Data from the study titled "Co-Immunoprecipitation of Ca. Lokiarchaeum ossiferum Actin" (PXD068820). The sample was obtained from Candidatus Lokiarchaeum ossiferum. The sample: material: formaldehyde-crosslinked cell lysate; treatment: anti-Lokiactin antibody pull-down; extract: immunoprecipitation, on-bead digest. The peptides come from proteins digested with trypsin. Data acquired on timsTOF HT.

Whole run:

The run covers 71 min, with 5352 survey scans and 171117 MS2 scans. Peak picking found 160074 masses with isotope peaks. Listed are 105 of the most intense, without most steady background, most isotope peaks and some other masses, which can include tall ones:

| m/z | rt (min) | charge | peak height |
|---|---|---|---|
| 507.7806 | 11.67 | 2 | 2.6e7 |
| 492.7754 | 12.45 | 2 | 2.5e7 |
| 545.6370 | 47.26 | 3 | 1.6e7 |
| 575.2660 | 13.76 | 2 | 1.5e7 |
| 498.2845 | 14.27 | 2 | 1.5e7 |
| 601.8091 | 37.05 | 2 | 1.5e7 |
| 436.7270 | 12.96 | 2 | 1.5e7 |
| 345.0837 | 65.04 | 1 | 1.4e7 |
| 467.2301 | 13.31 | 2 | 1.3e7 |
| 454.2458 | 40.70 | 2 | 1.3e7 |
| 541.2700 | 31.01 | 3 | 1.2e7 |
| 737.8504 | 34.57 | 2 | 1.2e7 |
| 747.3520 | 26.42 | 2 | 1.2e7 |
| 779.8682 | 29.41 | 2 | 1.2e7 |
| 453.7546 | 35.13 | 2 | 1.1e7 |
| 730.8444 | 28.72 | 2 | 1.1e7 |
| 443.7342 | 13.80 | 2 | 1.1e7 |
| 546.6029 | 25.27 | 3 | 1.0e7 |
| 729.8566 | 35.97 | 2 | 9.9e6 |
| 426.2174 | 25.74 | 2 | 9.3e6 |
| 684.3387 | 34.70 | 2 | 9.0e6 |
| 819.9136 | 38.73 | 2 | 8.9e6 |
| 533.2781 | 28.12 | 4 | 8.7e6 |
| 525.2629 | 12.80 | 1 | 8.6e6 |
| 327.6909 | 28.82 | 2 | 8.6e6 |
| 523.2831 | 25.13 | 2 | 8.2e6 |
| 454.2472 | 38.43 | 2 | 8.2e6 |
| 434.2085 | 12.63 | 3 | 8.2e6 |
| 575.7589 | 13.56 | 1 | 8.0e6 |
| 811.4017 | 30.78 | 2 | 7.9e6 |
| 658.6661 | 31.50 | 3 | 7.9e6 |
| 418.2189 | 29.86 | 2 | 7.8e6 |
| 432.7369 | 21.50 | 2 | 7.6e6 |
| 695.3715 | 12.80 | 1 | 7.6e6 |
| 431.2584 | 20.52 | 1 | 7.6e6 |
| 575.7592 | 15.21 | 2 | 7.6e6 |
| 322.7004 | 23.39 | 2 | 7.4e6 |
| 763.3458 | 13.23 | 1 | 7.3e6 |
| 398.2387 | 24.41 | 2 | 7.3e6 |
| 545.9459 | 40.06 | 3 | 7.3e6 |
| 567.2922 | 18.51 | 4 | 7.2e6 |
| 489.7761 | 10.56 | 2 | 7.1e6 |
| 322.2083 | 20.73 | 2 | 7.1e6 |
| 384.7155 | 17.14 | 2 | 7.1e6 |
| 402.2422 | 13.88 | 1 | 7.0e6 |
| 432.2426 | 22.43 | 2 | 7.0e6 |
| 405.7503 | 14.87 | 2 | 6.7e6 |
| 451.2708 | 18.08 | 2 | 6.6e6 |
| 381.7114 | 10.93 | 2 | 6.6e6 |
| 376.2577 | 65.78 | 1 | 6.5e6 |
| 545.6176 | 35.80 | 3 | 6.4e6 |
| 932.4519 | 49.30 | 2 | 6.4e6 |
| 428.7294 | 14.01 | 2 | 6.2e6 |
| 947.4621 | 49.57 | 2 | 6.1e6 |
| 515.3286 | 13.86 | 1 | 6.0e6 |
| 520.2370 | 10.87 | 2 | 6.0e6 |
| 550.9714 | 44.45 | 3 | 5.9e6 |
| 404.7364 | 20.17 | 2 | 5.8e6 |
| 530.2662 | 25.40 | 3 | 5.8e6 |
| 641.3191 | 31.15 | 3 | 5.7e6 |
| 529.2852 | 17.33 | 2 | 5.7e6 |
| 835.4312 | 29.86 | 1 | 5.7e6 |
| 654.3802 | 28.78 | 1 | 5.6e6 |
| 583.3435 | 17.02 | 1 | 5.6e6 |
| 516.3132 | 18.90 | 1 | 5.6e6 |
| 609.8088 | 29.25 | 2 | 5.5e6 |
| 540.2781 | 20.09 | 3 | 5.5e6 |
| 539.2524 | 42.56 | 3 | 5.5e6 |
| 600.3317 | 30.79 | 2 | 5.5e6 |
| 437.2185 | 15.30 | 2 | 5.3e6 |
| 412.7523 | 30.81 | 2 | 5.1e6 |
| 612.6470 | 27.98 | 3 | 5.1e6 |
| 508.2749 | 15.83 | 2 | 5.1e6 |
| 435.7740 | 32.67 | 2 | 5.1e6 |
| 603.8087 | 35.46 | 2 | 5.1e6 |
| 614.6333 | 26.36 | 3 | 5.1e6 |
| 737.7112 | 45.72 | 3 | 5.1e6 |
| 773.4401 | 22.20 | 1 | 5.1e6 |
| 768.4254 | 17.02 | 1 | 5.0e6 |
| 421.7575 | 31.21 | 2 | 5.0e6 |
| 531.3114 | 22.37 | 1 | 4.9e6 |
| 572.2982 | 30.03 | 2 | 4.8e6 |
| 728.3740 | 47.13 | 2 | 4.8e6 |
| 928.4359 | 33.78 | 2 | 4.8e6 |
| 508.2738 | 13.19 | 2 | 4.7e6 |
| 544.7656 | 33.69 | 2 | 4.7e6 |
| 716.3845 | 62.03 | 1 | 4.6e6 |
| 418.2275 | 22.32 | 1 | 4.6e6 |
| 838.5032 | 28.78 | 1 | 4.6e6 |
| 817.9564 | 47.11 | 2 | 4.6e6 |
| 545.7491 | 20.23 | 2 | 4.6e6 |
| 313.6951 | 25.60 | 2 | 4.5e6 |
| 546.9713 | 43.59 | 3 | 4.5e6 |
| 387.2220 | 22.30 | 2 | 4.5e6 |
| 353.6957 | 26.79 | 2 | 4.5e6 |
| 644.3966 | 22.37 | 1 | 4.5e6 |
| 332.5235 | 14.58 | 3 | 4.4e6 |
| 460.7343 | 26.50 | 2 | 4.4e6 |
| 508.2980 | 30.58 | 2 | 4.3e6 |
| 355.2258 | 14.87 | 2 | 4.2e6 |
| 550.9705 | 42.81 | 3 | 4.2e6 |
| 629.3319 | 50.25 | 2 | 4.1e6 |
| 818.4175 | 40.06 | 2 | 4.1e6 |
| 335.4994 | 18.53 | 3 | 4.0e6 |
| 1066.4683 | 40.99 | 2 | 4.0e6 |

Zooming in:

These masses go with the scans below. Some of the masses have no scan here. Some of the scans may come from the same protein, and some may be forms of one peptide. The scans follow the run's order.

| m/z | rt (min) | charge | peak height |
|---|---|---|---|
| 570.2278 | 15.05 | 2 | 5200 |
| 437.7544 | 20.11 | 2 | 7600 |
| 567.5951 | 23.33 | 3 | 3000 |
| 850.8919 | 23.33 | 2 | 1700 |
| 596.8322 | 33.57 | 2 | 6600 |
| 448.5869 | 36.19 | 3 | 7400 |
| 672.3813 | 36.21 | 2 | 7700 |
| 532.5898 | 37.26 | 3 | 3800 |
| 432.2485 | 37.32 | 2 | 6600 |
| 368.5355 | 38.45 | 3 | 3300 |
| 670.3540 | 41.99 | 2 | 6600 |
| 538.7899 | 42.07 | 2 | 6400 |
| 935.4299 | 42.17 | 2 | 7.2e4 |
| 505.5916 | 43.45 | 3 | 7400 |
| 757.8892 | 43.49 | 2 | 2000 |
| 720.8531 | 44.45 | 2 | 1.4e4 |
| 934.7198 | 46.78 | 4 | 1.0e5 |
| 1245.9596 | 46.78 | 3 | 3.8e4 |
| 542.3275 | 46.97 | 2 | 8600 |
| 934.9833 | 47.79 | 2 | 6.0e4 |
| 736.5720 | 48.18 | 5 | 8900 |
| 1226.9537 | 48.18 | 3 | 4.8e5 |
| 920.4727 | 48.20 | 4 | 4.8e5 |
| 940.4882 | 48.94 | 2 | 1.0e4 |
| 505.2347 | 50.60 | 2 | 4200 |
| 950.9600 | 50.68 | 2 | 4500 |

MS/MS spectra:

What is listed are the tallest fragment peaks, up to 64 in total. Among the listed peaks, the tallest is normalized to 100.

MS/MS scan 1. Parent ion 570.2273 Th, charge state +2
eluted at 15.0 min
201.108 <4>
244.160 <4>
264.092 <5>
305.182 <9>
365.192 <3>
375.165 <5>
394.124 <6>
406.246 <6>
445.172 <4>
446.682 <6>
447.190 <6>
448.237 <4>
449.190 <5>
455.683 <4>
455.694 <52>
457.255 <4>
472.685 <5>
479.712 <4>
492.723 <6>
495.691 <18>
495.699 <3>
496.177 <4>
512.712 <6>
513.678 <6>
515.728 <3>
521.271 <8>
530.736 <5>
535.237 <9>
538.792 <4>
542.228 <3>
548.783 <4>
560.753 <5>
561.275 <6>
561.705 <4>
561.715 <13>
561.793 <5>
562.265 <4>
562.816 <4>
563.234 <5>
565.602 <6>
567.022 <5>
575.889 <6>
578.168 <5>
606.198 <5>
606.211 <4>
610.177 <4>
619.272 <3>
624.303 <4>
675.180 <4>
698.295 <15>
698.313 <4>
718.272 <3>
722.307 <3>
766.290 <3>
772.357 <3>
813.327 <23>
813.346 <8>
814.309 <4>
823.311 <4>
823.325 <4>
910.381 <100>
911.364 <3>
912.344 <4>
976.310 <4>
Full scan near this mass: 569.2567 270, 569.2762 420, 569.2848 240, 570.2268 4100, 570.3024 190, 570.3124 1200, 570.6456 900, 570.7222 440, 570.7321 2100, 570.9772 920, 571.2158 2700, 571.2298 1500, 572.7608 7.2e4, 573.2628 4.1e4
Explained peaks: 305.182 = y3 | 535.237 = y5 | 698.295 = y6 | 813.327 = y7 | 910.381 = y8 | 455.694 = y8(2+) | 512.712 = y9(2+) | 976.310 = b9-NH3 | 561.715 = precursor-NH3(2+) | 394.124 = int. DYD
Peptide call: DNPDYDDSAK
Confidence: very strong
Other possibilities: nothing close

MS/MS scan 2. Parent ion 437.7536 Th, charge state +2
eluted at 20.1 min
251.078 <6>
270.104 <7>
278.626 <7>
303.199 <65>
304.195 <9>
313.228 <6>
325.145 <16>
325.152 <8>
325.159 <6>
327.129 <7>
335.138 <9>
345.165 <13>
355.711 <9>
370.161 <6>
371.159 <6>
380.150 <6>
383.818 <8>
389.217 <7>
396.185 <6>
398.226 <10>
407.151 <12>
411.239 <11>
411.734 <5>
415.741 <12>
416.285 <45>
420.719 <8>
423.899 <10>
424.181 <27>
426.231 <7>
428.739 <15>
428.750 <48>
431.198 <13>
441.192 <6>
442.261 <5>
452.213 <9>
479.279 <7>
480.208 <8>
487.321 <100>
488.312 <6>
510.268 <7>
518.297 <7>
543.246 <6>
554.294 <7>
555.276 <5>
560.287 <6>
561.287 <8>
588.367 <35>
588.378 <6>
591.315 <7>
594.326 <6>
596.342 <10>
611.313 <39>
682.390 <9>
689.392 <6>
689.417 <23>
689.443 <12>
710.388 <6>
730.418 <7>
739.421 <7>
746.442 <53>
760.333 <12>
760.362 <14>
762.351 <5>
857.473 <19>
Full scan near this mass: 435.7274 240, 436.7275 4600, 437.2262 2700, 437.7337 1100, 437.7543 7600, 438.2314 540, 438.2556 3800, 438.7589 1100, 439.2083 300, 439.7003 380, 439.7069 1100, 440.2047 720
Explained peaks: 303.199 = y3 | 416.285 = y4 | 487.321 = y5 | 588.367 = y6 | 689.417 = y7 | 746.442 = y8 | 270.104 = b3-NH3 | 371.159 = b4-NH3 | 554.294 = b6-H2O | 555.276 = b6-NH3 | 611.313 = b7-H2O | 710.388 = b8-H2O | 428.750 = precursor-H2O(2+)
Peptide call: QGTTAIGVK
Confidence: very strong
Other possibilities: nothing close

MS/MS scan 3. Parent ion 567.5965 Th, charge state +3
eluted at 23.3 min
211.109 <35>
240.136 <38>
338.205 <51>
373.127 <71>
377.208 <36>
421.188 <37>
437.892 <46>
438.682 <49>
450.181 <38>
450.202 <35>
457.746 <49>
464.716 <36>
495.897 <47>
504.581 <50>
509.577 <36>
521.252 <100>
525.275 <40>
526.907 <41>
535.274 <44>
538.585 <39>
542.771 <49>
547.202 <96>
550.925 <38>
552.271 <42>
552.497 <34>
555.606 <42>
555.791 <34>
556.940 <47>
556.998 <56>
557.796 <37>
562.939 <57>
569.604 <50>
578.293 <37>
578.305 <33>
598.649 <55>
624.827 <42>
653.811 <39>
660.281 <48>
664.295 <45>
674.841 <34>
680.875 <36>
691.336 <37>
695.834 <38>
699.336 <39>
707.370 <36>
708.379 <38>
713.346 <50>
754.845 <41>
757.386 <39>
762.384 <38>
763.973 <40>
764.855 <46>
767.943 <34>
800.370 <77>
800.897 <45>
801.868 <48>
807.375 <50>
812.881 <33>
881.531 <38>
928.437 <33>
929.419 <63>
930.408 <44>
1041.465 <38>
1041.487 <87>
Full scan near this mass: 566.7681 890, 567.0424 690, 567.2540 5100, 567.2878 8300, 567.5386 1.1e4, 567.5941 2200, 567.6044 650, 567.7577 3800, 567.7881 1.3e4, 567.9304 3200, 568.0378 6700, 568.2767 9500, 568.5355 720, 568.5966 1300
Explained peaks: 464.716 = y8(2+) | 1041.487 = y9 | 521.252 = y9(2+) | 699.336 = y12(2+) | 509.577 = y13(3+) | 807.375 = y14(2+) | 538.585 = y14(3+) | 547.202 = b5 | 660.281 = b6 | 754.845 = y13-H2O(2+)
Peptide call: SSENEIIENDANTHK
Confidence: strong
Other possibilities: nothing close

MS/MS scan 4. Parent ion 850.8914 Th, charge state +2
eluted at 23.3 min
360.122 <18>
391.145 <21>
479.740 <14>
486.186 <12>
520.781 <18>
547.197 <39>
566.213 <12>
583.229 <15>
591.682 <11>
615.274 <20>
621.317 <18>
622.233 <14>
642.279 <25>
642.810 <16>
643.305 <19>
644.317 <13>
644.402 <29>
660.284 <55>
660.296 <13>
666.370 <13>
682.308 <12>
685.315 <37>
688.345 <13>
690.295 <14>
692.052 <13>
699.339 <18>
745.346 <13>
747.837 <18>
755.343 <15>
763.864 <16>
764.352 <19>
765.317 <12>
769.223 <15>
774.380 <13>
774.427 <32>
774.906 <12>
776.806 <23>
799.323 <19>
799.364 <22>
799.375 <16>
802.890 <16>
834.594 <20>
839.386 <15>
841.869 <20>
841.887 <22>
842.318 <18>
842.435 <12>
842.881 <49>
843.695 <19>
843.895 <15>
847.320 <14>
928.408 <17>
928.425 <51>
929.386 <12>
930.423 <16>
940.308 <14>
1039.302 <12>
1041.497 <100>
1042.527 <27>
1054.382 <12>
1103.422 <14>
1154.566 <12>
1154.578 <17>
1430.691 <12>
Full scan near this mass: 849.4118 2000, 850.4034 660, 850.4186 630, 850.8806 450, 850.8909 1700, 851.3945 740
Same neutral mass as scan 3, at another charge and at about the same time. Recurring here: that scan's b5, b6, y9 and y12(2+).
Explained peaks: 685.315 = y6 | 799.364 = y7 | 928.408 = y8 | 1041.497 = y9 | 1154.578 = y10 | 699.339 = y12(2+) | 763.864 = y13(2+) | 547.197 = b5 | 660.284 = b6 | 642.279 = b6-H2O | 755.343 = b7-H2O | 841.887 = precursor-H2O(2+)
Peptide call: SSENEIIENDANTHK
Confidence: very strong
Other possibilities: nothing close

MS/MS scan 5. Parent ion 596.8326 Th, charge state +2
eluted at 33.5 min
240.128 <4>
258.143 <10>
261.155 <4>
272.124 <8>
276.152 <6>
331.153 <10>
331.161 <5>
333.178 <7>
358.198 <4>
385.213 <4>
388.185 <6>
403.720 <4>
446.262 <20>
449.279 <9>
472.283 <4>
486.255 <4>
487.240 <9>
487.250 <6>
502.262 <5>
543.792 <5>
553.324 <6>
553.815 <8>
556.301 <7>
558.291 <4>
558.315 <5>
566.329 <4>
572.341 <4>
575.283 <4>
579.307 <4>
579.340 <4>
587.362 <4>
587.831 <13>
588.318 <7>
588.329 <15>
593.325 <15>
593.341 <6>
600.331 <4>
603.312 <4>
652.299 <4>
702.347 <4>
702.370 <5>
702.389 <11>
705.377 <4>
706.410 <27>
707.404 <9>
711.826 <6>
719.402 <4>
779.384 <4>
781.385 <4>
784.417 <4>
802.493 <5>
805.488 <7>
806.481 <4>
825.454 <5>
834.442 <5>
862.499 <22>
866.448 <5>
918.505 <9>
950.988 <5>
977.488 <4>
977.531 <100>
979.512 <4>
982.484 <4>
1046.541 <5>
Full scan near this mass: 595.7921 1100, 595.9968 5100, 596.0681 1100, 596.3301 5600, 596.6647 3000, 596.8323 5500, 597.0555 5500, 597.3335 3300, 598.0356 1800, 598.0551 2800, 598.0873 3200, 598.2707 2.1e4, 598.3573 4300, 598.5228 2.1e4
Explained peaks: 276.152 = y2 | 446.262 = y4 | 593.325 = y5 | 706.410 = y6 | 805.488 = y7 | 862.499 = y8 | 977.531 = y9 | 553.324 = y10(2+) | 331.161 = b3 | 388.185 = b4 | 487.250 = b5 | 600.331 = b6 | 1046.541 = b10 | 258.143 = y2-H2O | 358.198 = y3-NH3 | 572.341 = a6 | 587.831 = precursor-H2O(2+) | 588.318 = precursor-NH3(2+) | 272.124 = int. DGV | 588.329 = precursor-H2O(2+) M+1
Peptide call: SKDGVIFAVEK
Confidence: very strong
Other possibilities: nothing close

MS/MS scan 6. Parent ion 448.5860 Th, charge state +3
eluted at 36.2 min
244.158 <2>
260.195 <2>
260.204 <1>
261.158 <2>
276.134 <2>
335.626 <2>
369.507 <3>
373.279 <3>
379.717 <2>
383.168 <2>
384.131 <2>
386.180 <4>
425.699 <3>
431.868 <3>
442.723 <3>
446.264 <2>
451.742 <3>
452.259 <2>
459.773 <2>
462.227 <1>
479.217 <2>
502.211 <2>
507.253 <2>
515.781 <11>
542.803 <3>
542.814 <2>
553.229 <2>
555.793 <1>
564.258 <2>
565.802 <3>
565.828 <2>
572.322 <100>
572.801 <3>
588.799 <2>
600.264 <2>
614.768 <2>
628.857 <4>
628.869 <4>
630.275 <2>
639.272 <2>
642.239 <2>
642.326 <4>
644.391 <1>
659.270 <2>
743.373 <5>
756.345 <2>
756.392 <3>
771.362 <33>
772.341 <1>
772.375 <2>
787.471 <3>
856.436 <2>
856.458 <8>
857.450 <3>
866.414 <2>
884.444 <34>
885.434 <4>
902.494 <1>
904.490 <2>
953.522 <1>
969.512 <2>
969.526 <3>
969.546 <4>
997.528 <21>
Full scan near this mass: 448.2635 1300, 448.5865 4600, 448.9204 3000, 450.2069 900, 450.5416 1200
Explained peaks: 260.195 = y2 | 373.279 = y3 | 787.471 = y6 | 902.494 = y7 | 451.742 = y7(2+) | 515.781 = y8(2+) | 572.322 = y9(2+) | 628.869 = y10(2+)
Peptide call: SILQDREEILK
Confidence: very strong
Other possibilities: nothing close

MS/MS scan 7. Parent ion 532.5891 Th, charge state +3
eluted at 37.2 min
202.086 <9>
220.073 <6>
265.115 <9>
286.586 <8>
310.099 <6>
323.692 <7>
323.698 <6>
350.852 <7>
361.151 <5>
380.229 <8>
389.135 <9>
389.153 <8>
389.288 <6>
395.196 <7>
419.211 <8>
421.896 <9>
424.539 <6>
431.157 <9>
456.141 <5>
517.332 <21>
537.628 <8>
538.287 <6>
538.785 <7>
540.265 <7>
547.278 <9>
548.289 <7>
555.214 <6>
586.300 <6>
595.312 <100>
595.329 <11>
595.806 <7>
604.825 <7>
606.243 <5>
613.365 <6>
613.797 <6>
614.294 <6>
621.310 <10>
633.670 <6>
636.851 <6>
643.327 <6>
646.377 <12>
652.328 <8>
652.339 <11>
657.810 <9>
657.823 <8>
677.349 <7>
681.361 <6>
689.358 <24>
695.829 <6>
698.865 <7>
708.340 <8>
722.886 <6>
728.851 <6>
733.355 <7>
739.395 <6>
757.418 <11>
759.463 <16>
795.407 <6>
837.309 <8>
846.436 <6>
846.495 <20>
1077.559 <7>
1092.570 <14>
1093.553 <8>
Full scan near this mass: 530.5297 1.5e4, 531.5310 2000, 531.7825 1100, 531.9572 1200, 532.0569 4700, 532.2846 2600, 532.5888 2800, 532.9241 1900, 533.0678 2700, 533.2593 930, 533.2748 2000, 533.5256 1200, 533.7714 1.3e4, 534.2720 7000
Explained peaks: 517.332 = y4 | 646.377 = y5 | 323.692 = y5(2+) | 759.463 = y6 | 380.229 = y6(2+) | 846.495 = y7 | 1092.570 = y9 | 595.312 = y10(2+) | 652.328 = y11(2+) | 837.309 = b7 | 586.300 = y10-H2O(2+) | 643.327 = y11-H2O(2+) | 389.153 = b3-H2O | 265.115 = a2 | 431.157 = int. PDMS
Peptide call: EYNPDMSLEELKK
Confidence: very strong
Other possibilities: nothing close

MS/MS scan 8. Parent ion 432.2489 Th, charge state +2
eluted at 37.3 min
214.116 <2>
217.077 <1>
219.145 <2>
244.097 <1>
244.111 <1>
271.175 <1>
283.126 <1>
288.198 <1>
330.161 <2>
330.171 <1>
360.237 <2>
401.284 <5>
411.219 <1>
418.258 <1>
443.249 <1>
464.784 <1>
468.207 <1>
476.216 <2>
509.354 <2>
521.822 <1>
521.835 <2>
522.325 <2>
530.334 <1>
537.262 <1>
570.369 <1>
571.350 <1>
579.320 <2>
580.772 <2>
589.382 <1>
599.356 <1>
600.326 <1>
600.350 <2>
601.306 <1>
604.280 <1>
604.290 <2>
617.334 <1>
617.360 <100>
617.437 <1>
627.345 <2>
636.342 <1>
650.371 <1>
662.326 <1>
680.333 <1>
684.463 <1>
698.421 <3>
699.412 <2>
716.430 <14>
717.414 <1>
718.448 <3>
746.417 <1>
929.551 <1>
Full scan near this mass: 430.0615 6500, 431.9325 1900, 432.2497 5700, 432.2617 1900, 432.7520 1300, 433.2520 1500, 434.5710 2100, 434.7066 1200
Explained peaks: 288.198 = y2 | 401.284 = y3 | 530.334 = y4 | 617.360 = y5 | 716.430 = y6 | 271.175 = y2-NH3 | 599.356 = y5-H2O | 600.326 = y5-NH3 | 698.421 = y6-H2O | 699.412 = y6-NH3 | 443.249 = int. SELI
Peptide call: FVSELIR
Confidence: very strong
Other possibilities: nothing close

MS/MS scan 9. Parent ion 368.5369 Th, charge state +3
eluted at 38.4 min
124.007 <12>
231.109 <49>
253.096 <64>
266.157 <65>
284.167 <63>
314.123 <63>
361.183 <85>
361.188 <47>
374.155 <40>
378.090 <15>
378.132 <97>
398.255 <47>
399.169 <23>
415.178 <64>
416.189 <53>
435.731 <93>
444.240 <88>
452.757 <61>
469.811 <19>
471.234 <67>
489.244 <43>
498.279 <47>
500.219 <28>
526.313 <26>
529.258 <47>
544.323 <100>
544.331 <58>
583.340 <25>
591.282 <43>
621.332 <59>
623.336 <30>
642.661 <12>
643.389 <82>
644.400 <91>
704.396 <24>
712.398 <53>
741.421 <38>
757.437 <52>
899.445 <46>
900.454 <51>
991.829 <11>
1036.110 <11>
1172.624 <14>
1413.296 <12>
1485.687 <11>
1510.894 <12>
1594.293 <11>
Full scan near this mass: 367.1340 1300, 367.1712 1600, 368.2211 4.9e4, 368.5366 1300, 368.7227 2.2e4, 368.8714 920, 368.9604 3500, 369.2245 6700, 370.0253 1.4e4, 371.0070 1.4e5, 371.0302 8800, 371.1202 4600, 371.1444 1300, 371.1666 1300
Explained peaks: 284.167 = y2 | 544.323 = y4 | 643.389 = y5 | 757.437 = y6 | 452.757 = y7(2+) | 526.313 = y4-H2O | 444.240 = y7-NH3(2+) | 361.188 = int. FNV | 489.244 = int. QFNV
Peptide call: AQFNVFLHK
Confidence: very strong
Other possibilities: nothing close

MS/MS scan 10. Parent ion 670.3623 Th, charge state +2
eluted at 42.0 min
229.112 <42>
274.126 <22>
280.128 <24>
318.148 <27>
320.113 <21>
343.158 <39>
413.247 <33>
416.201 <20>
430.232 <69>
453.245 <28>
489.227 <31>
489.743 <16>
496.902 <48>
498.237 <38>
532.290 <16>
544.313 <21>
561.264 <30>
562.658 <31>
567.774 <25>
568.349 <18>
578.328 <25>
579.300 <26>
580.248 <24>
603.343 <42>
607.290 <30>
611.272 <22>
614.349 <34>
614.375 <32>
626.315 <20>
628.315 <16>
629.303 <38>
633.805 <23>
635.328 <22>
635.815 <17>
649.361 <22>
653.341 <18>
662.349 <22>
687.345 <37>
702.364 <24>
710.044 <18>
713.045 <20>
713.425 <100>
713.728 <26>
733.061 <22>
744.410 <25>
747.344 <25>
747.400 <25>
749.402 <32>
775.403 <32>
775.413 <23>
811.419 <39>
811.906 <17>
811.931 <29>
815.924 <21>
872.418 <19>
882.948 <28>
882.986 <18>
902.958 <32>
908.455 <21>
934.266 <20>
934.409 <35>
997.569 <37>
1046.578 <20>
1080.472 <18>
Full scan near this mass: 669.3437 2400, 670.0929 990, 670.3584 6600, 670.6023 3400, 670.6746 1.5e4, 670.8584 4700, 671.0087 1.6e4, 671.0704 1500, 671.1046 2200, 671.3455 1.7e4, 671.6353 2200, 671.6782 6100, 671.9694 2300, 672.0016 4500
Explained peaks: 430.232 = y4 | 614.349 = y6 | 713.425 = y7 | 997.569 = y10 | 343.158 = b3 | 1046.578 = b11-H2O
Peptide call: DLNGNLVAIGPEK
Confidence: strong
Other possibilities: nothing close

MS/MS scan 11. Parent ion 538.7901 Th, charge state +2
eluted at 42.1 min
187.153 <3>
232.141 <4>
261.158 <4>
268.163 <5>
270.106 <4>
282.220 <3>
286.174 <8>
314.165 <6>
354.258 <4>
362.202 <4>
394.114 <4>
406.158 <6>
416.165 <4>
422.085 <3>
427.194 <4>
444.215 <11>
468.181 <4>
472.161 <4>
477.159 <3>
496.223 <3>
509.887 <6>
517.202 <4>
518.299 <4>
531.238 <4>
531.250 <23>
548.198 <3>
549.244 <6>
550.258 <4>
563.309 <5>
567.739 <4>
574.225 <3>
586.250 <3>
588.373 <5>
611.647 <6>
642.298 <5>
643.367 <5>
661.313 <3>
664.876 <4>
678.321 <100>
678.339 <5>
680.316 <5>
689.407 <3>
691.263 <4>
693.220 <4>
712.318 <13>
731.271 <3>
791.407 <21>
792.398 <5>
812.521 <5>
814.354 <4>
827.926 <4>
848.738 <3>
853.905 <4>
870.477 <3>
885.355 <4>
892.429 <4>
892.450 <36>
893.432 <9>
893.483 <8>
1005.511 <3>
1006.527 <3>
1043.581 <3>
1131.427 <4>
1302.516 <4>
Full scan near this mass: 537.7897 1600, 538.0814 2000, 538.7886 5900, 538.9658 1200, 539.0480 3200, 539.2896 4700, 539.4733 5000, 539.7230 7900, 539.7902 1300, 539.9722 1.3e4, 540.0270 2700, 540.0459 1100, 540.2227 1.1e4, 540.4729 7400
Explained peaks: 232.141 = y2 | 444.215 = y4 | 531.250 = y5 | 678.321 = y6 | 791.407 = y7 | 892.450 = y8 | 286.174 = b3 | 427.194 = y4-NH3 | 268.163 = b3-H2O | 261.158 = int. IF | 270.106 = int. PDG
Peptide call: AITIFSPDGR
Confidence: very strong
Other possibilities: nothing close

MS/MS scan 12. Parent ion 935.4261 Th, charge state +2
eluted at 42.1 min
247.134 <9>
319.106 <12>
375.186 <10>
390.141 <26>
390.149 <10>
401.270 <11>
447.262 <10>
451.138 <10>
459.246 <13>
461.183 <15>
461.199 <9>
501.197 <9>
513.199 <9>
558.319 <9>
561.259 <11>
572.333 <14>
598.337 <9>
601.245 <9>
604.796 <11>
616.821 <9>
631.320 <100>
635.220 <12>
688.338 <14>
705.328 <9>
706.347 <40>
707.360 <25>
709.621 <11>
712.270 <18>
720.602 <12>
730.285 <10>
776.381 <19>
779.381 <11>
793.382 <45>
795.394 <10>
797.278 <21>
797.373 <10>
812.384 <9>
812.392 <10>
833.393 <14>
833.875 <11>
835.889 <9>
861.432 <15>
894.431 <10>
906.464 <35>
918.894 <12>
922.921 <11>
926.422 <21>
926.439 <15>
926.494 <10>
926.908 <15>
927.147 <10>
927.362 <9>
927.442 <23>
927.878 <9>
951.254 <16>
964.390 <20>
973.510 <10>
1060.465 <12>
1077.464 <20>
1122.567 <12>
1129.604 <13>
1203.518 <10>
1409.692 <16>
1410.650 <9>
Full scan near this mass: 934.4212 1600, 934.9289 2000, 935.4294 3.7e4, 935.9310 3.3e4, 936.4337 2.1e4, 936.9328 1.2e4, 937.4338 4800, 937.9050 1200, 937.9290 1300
Explained peaks: 572.333 = y6 | 973.510 = y9 | 1129.604 = y11 | 797.278 = b8 | 926.422 = precursor-NH3(2+)
Peptide call: STMM(ox)SGEGVIC(cam)QLTGPGK isolated at M+1
Confidence: very weak
Other possibilities: STM(ox)MSGEGVIC(cam)QLTGPGK isolated at M+1 (very weak); MNKSMVHDQMTVYER isolated at M+1 (very weak)

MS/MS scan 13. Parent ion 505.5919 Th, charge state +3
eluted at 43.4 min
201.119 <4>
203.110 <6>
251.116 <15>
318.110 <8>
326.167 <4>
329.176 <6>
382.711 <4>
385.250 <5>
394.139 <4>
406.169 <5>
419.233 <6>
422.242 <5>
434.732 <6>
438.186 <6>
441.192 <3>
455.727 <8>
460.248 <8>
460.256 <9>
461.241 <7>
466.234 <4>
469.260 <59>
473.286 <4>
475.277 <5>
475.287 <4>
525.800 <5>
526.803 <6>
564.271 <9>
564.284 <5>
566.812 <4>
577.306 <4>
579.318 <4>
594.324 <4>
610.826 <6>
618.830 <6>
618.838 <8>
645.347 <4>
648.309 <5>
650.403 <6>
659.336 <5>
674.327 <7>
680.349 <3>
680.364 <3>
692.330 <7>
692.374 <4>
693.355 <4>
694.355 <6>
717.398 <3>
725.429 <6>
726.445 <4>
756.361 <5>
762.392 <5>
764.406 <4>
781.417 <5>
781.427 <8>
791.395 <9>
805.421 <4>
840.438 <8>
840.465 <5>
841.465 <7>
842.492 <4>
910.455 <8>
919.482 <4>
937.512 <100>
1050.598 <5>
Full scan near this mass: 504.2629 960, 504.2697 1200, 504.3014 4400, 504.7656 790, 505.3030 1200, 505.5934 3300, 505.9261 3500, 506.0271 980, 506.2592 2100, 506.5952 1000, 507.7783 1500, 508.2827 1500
Explained peaks: 475.287 = y4 | 725.429 = y6 | 840.465 = y7 | 937.512 = y8 | 469.260 = y8(2+) | 1050.598 = y9 | 525.800 = y9(2+) | 618.830 = y11(2+) | 394.139 = b3 | 460.256 = y8-H2O(2+) | 318.110 = int. MDA
Peptide call: FMDAIPDLHTQVK
Confidence: very strong
Other possibilities: nothing close

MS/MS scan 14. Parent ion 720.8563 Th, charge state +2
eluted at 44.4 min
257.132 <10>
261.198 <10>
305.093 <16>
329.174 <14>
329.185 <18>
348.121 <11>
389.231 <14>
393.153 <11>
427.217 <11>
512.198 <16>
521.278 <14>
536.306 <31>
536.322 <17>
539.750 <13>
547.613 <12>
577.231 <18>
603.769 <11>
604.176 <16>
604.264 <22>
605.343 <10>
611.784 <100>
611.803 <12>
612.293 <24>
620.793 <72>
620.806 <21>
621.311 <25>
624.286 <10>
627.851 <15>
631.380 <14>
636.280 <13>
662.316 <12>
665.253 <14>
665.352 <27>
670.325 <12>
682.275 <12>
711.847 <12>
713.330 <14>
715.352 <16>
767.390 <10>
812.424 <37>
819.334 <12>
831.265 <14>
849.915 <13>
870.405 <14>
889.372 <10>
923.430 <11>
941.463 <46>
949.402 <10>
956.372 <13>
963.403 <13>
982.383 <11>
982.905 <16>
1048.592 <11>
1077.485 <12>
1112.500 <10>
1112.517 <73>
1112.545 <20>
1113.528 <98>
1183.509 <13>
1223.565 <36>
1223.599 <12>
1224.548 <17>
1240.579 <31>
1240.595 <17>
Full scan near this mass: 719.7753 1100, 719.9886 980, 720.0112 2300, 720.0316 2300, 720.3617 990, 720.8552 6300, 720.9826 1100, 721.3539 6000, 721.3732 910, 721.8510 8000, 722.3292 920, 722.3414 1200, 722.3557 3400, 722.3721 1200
Explained peaks: 536.306 = y4 | 665.352 = y5 | 812.424 = y6 | 941.463 = y7 | 1112.517 = y9 | 1240.579 = y10 | 620.793 = y10(2+) | 670.325 = y11(2+) | 329.185 = b3 | 1223.565 = y10-NH3 | 611.784 = y10-H2O(2+) | 612.293 = y10-NH3(2+) | 711.847 = precursor-H2O(2+) | 1113.528 = y9 M+1
Peptide call: TVQGNEFEFEIK
Confidence: very strong
Other possibilities: nothing close

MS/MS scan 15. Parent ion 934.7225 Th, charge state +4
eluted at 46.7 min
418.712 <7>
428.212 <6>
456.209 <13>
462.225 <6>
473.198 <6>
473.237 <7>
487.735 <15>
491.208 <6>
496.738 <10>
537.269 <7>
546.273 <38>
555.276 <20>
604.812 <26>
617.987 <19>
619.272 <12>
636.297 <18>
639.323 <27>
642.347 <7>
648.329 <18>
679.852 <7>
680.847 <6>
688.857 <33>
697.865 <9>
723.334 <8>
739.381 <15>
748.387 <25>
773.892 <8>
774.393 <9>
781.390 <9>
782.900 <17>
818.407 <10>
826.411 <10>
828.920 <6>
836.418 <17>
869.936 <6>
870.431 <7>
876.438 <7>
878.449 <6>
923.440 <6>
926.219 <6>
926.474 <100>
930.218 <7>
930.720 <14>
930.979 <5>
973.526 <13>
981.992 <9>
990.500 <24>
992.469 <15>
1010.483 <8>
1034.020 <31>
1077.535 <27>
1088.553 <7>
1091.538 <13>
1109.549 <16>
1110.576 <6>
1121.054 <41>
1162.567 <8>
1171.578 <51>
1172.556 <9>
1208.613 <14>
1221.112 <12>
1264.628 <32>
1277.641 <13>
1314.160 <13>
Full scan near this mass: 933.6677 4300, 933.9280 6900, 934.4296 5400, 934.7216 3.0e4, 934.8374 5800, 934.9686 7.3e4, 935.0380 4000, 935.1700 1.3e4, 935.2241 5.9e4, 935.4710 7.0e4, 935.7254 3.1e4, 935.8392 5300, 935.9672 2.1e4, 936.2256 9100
Explained peaks: 973.526 = y9 | 1110.576 = y10 | 697.865 = y13(2+) | 926.474 = y17(2+) | 617.987 = y17(3+) | 990.500 = y18(2+) | 1034.020 = y19(2+) | 1077.535 = y20(2+) | 1121.054 = y21(2+) | 1171.578 = y22(2+) | 781.390 = y22(3+) | 1221.112 = y23(2+) | 1264.628 = y24(2+) | 1314.160 = y25(2+) | 876.438 = y25(3+) | 1088.553 = y31(3+) | 473.237 = b5 | 636.297 = b6 | 723.334 = b7 | 836.418 = b8 | 923.440 = b9 | 1010.483 = b10 | 1109.549 = b11 | 1208.613 = b12 | 981.992 = y18-NH3(2+) | 1162.567 = y22-H2O(2+) | 456.209 = b5-NH3 | 619.272 = b6-NH3 | 818.407 = b8-H2O | 992.469 = b10-H2O | 1091.538 = b11-H2O | 1277.641 = b13-H2O | 930.218 = precursor-H2O(4+)
Peptide call: QSSGLYSLSSVVSVTSSSQPVTC(cam)NVAHPATNTKVDK
Confidence: very strong
Other possibilities: nothing close

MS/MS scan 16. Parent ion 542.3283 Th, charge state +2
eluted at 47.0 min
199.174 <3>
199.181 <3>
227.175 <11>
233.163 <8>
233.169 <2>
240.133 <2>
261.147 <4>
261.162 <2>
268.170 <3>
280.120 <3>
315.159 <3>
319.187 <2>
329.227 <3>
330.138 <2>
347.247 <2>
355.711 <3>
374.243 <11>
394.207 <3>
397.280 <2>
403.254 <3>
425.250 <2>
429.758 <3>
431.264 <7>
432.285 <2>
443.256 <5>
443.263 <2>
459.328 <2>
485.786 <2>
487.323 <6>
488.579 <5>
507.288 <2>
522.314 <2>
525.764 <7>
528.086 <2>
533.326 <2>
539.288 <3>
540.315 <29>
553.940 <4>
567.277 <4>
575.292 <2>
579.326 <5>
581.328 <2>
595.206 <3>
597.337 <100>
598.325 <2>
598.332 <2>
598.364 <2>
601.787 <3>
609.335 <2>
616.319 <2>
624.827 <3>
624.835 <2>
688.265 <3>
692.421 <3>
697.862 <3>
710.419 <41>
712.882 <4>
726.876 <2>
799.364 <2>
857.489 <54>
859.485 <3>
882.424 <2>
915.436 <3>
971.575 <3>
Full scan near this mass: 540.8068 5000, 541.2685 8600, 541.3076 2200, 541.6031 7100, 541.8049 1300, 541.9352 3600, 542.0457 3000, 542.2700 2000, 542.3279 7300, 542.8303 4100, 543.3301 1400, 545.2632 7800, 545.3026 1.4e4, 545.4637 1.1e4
Explained peaks: 443.263 = y5 | 540.315 = y6 | 597.337 = y7 | 710.419 = y8 | 355.711 = y8(2+) | 857.489 = y9 | 485.786 = y10(2+) | 227.175 = b2 | 374.243 = b3 | 487.323 = b4 | 199.181 = a2 | 533.326 = precursor-H2O(2+) | 233.163 = int. LF-CO | 240.133 = int. PAA | 261.162 = int. LF | 394.207 = int. PPAAG | 431.264 = int. LFIG
Peptide call: ILFIGPPAAGK
Confidence: very strong
Other possibilities: nothing close

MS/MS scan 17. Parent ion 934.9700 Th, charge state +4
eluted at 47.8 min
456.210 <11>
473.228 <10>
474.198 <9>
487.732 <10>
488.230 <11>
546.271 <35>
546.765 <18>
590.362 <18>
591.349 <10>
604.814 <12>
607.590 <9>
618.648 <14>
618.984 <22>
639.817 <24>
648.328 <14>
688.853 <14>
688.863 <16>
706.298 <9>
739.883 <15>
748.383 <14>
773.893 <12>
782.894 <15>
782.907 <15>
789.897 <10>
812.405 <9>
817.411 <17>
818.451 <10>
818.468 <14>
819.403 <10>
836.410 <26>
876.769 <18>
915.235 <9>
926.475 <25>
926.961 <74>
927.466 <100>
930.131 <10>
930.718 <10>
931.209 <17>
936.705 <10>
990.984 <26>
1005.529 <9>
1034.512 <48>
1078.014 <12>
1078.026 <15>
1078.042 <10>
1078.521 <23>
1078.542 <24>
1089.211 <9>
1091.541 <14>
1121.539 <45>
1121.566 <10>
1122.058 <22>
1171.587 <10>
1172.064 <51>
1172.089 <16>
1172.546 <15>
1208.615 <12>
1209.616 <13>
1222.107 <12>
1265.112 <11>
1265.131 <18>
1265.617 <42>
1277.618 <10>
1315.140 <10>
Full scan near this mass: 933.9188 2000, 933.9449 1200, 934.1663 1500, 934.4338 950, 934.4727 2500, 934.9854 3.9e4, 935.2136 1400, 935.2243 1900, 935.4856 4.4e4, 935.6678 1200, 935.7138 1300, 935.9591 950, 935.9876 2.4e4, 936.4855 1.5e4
Explained peaks: 926.475 = y17(2+) | 990.984 = y18(2+) | 1034.512 = y19(2+) | 1078.026 = y20(2+) | 1121.539 = y21(2+) | 1172.064 = y22(2+) | 1265.112 = y24(2+) | 876.769 = y25(3+) | 473.228 = b5 | 836.410 = b8 | 1208.615 = b12 | 688.863 = y13-H2O(2+) | 456.210 = b5-NH3 | 706.298 = b7-NH3 | 1091.541 = b11-H2O | 1277.618 = b13-H2O | 930.718 = precursor-NH3(4+) | 1078.521 = y20(2+) M+1 | 1209.616 = b12 M+1
Peptide call: QSSGLYSLSSVVSVTSSSQ(deam)PVTC(cam)NVAHPATNTKVDK
Confidence: very weak
Other possibilities: QSSGLYSLSSVVSVTSSSQPVTC(cam)N(deam)VAHPATNTKVDK (very weak); QSSGLYSLSSVVSVTSSSQPVTC(cam)NVAHPATN(deam)TKVDK (very weak)

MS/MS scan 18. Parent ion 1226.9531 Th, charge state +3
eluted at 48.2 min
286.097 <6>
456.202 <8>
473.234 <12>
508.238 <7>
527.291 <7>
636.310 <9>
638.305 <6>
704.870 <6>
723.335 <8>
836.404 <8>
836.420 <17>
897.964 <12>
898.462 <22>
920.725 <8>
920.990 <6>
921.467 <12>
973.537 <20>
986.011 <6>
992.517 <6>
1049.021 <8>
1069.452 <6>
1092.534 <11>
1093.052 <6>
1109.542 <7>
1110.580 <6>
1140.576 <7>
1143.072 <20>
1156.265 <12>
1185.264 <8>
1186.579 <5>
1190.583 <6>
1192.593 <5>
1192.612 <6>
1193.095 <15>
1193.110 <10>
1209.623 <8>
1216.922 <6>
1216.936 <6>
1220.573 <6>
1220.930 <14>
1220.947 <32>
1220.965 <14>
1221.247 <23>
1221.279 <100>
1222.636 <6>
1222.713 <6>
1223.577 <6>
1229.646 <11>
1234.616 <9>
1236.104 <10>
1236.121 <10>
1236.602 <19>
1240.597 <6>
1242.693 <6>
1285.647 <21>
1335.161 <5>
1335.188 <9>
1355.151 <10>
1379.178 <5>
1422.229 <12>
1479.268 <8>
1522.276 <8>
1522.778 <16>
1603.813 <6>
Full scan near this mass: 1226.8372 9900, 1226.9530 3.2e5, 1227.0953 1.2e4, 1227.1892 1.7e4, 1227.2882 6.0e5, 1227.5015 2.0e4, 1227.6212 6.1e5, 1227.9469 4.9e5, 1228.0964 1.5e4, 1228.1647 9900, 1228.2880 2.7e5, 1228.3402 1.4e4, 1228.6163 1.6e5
Compared with scan 15, this peptide measures about 57.02 Da lighter. Recurring here: that scan's b5, b6, b7, b8, b11, y9 and y10. Shifted by that mass, divided by the ion's charge: that scan's y17(2+) to 897.964, y20(2+) to 1049.021, y21(2+) to 1092.534, y22(2+) to 1143.072, y23(2+) to 1192.593.
Explained peaks: 973.537 = y9 | 1110.580 = y10 | 897.964 = y17(2+) | 1049.021 = y20(2+) | 1092.534 = y21(2+) | 1143.072 = y22(2+) | 1192.593 = y23(2+) | 1236.121 = y24(2+) | 1285.647 = y25(2+) | 1335.188 = y26(2+) | 1422.229 = y28(2+) | 1522.276 = y30(2+) | 1603.813 = y31(2+) | 473.234 = b5 | 636.310 = b6 | 723.335 = b7 | 836.420 = b8 | 1109.542 = b11 | 456.202 = b5-NH3 | 1190.583 = b12-H2O | 1220.947 = precursor-H2O(3+) | 1221.279 = precursor-NH3(3+) | 898.462 = y17(2+) M+1 | 1193.095 = y23(2+) M+1 | 1522.778 = y30(2+) M+1
Peptide call: QSSGLYSLSSVVSVTSSSQPVTCNVAHPATNTKVDK
Confidence: strong
Other possibilities: nothing close

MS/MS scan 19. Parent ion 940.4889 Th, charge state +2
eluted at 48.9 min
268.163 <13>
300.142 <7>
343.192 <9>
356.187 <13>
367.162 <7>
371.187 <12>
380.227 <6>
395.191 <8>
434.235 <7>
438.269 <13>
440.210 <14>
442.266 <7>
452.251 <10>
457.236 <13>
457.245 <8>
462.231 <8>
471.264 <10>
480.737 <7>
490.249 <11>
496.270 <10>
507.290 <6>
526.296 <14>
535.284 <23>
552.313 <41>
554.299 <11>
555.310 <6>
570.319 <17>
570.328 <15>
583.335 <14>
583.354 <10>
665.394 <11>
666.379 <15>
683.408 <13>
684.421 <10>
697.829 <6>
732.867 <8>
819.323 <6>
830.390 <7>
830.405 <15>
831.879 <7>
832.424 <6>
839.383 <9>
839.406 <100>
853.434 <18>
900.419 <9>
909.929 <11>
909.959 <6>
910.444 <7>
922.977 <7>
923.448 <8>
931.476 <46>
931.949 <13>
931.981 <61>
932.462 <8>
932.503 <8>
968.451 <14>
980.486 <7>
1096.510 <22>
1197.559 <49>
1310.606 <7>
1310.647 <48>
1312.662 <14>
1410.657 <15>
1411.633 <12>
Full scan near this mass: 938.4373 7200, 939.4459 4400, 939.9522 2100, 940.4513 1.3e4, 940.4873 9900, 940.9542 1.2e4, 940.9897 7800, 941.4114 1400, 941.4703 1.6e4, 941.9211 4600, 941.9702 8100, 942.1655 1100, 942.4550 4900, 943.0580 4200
Explained peaks: 490.249 = y4 | 853.434 = y7 | 968.451 = y8 | 1096.510 = y9 | 1197.559 = y10 | 1310.647 = y11 | 356.187 = b3 | 457.236 = b4 | 570.328 = b5 | 683.408 = b6 | 440.210 = b4-NH3 | 552.313 = b5-H2O | 665.394 = b6-H2O | 666.379 = b6-NH3 | 931.476 = precursor-H2O(2+) | 931.981 = precursor-NH3(2+) | 442.266 = int. INTI
Peptide call: QINTIITQDSYIDDIK
Confidence: very strong
Other possibilities: nothing close

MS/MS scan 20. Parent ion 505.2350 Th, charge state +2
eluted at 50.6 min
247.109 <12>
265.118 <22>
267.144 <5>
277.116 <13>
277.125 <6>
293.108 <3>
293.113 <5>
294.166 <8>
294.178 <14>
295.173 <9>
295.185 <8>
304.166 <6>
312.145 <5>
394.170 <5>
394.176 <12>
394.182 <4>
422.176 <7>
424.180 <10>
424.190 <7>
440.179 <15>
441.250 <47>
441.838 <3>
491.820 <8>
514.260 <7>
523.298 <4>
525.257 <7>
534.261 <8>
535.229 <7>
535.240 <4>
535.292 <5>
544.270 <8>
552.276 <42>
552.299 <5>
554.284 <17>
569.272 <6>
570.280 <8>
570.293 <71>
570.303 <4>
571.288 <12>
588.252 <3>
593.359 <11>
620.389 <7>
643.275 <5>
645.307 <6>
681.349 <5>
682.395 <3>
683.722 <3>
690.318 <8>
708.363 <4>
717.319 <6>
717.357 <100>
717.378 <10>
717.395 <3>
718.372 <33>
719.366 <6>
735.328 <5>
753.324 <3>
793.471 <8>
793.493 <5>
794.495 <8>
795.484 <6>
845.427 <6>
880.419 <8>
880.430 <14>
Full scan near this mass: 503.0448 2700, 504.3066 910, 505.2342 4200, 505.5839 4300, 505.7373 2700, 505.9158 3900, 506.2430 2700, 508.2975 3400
Explained peaks: 294.178 = y2 | 441.250 = y3 | 570.293 = y4 | 717.357 = y5 | 880.419 = y6 | 293.113 = b2 | 440.179 = b3 | 552.276 = y4-H2O | 422.176 = b3-H2O | 265.118 = a2 | 277.116 = int. FE
Peptide call: EYFEFFK
Confidence: very strong
Other possibilities: nothing close

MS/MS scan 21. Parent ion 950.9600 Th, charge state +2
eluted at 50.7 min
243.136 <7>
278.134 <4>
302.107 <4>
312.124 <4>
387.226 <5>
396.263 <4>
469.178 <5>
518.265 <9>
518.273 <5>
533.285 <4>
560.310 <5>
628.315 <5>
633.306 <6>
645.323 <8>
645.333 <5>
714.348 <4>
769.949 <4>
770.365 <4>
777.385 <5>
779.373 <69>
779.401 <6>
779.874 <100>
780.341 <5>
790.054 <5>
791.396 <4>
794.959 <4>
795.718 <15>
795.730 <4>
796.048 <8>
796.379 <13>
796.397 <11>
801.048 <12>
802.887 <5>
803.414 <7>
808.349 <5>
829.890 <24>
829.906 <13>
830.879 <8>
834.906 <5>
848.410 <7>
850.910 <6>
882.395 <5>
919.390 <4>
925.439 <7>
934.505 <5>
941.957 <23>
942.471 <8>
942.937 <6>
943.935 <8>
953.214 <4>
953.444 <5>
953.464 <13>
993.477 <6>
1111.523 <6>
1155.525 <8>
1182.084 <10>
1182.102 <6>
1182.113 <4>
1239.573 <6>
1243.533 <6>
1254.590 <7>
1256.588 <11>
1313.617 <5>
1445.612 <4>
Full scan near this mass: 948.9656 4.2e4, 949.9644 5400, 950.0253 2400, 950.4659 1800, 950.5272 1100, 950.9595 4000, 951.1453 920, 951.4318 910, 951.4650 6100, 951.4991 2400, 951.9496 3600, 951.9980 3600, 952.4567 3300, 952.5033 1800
Explained peaks: 518.265 = y5 | 633.306 = y6 | 1256.588 = y11 | 1313.617 = y12 | 779.373 = y14(2+) | 829.890 = y15(2+) | 243.136 = b2 | 645.323 = b6 | 1155.525 = b10 | 1239.573 = y11-NH3 | 770.365 = y14-H2O(2+) | 941.957 = precursor-H2O(2+) | 779.874 = y14(2+) M+1
Peptide call: IETPFGPSYYLDGTNAR
Confidence: strong
Other possibilities: nothing close

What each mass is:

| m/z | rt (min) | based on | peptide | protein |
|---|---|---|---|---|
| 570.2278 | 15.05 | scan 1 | DNPDYDDSAK | NADH:ubiquinone oxidoreductase-like 20kDa subunit domain-containing protein (A0ABY6HR48) |
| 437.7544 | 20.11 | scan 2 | QGTTAIGVK | Proteasome subunit alpha (A0ABY6HRY4) |
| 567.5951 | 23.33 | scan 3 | SSENEIIENDANTHK | CBM20 domain-containing protein (A0ABY6HS43) |
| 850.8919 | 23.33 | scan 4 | SSENEIIENDANTHK | CBM20 domain-containing protein (A0ABY6HS43) |
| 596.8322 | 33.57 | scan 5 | SKDGVIFAVEK | Proteasome subunit alpha (A0ABY6HRY4) |
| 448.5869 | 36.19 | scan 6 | SILQDREEILK | Uncharacterized protein (A0ABY6HQJ0) |
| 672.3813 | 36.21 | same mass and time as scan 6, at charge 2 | SILQDREEILK | Uncharacterized protein (A0ABY6HQJ0) |
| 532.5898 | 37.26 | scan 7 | EYNPDMSLEELKK | Proteasome subunit alpha (A0ABY6HRY4) |
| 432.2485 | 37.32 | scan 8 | FVSELIR | Uncharacterized protein (A0ABY6HY67) |
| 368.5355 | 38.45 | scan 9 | AQFNVFLHK | GTP-binding protein (A0ABY6HLM2) |
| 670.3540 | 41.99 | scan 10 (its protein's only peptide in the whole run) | DLNGNLVAIGPEK | Uncharacterized protein (A0ABY6HSG6) (rests on one peptide) |
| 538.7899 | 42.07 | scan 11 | AITIFSPDGR | Proteasome subunit alpha (A0ABY6HRY4) |
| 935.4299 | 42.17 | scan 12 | STMM(ox)SGEGVIC(cam)QLTGPGK isolated at M+1 (only a guess) | TIGR00266 family protein (A0ABY6HQK7), if the peptide is right |
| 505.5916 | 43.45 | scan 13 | FMDAIPDLHTQVK | NADH:ubiquinone oxidoreductase-like 20kDa subunit domain-containing protein (A0ABY6HR48) |
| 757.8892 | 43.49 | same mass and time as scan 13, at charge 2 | FMDAIPDLHTQVK | NADH:ubiquinone oxidoreductase-like 20kDa subunit domain-containing protein (A0ABY6HR48) |
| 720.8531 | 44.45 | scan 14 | TVQGNEFEFEIK | TIGR00266 family protein (A0ABY6HQK7) |
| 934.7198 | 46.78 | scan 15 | QSSGLYSLSSVVSVTSSSQPVTC(cam)NVAHPATNTKVDK | - |
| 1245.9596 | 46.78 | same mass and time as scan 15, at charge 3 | QSSGLYSLSSVVSVTSSSQPVTC(cam)NVAHPATNTKVDK | - |
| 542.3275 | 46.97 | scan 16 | ILFIGPPAAGK | GTP-binding protein (A0ABY6HLM2) |
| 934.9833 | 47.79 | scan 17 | QSSGLYSLSSVVSVTSSSQ(deam)PVTC(cam)NVAHPATNTKVDK (only a guess) | - |
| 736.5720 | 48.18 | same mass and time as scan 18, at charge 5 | QSSGLYSLSSVVSVTSSSQPVTCNVAHPATNTKVDK | - |
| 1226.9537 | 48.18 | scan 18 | QSSGLYSLSSVVSVTSSSQPVTCNVAHPATNTKVDK | - |
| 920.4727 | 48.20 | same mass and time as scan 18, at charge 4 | QSSGLYSLSSVVSVTSSSQPVTCNVAHPATNTKVDK | - |
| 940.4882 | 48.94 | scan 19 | QINTIITQDSYIDDIK | Uncharacterized protein (A0ABY6HQJ0) |
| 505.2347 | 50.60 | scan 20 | EYFEFFK | Uncharacterized protein (A0ABY6HQJ0) |
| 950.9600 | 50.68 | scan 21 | IETPFGPSYYLDGTNAR | Uncharacterized protein (A0ABY6HQJ0) |

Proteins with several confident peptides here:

- Scans 1 and 13: 2 peptides of NADH:ubiquinone oxidoreductase-like 20kDa subunit domain-containing protein (NEF87_001642, A0ABY6HR48). These scans cover residues 134-146 and 322-331 of its 450 residues.
- Scans 2, 5, 7 and 11: 4 peptides of Proteasome subunit alpha (NEF87_002554, A0ABY6HRY4). These scans cover residues 6-15, 28-47 and 174-186 of its 234 residues.
- Scans 6, 19, 20 and 21: 4 peptides of Uncharacterized protein (NEF87_002058, A0ABY6HQJ0). These scans cover residues 4-14, 122-137 and 203-226 of its 405 residues.
- Scans 9 and 16: 2 peptides of GTP-binding protein (NEF87_000693, A0ABY6HLM2). These scans cover residues 49-59 and 160-168 of its 245 residues.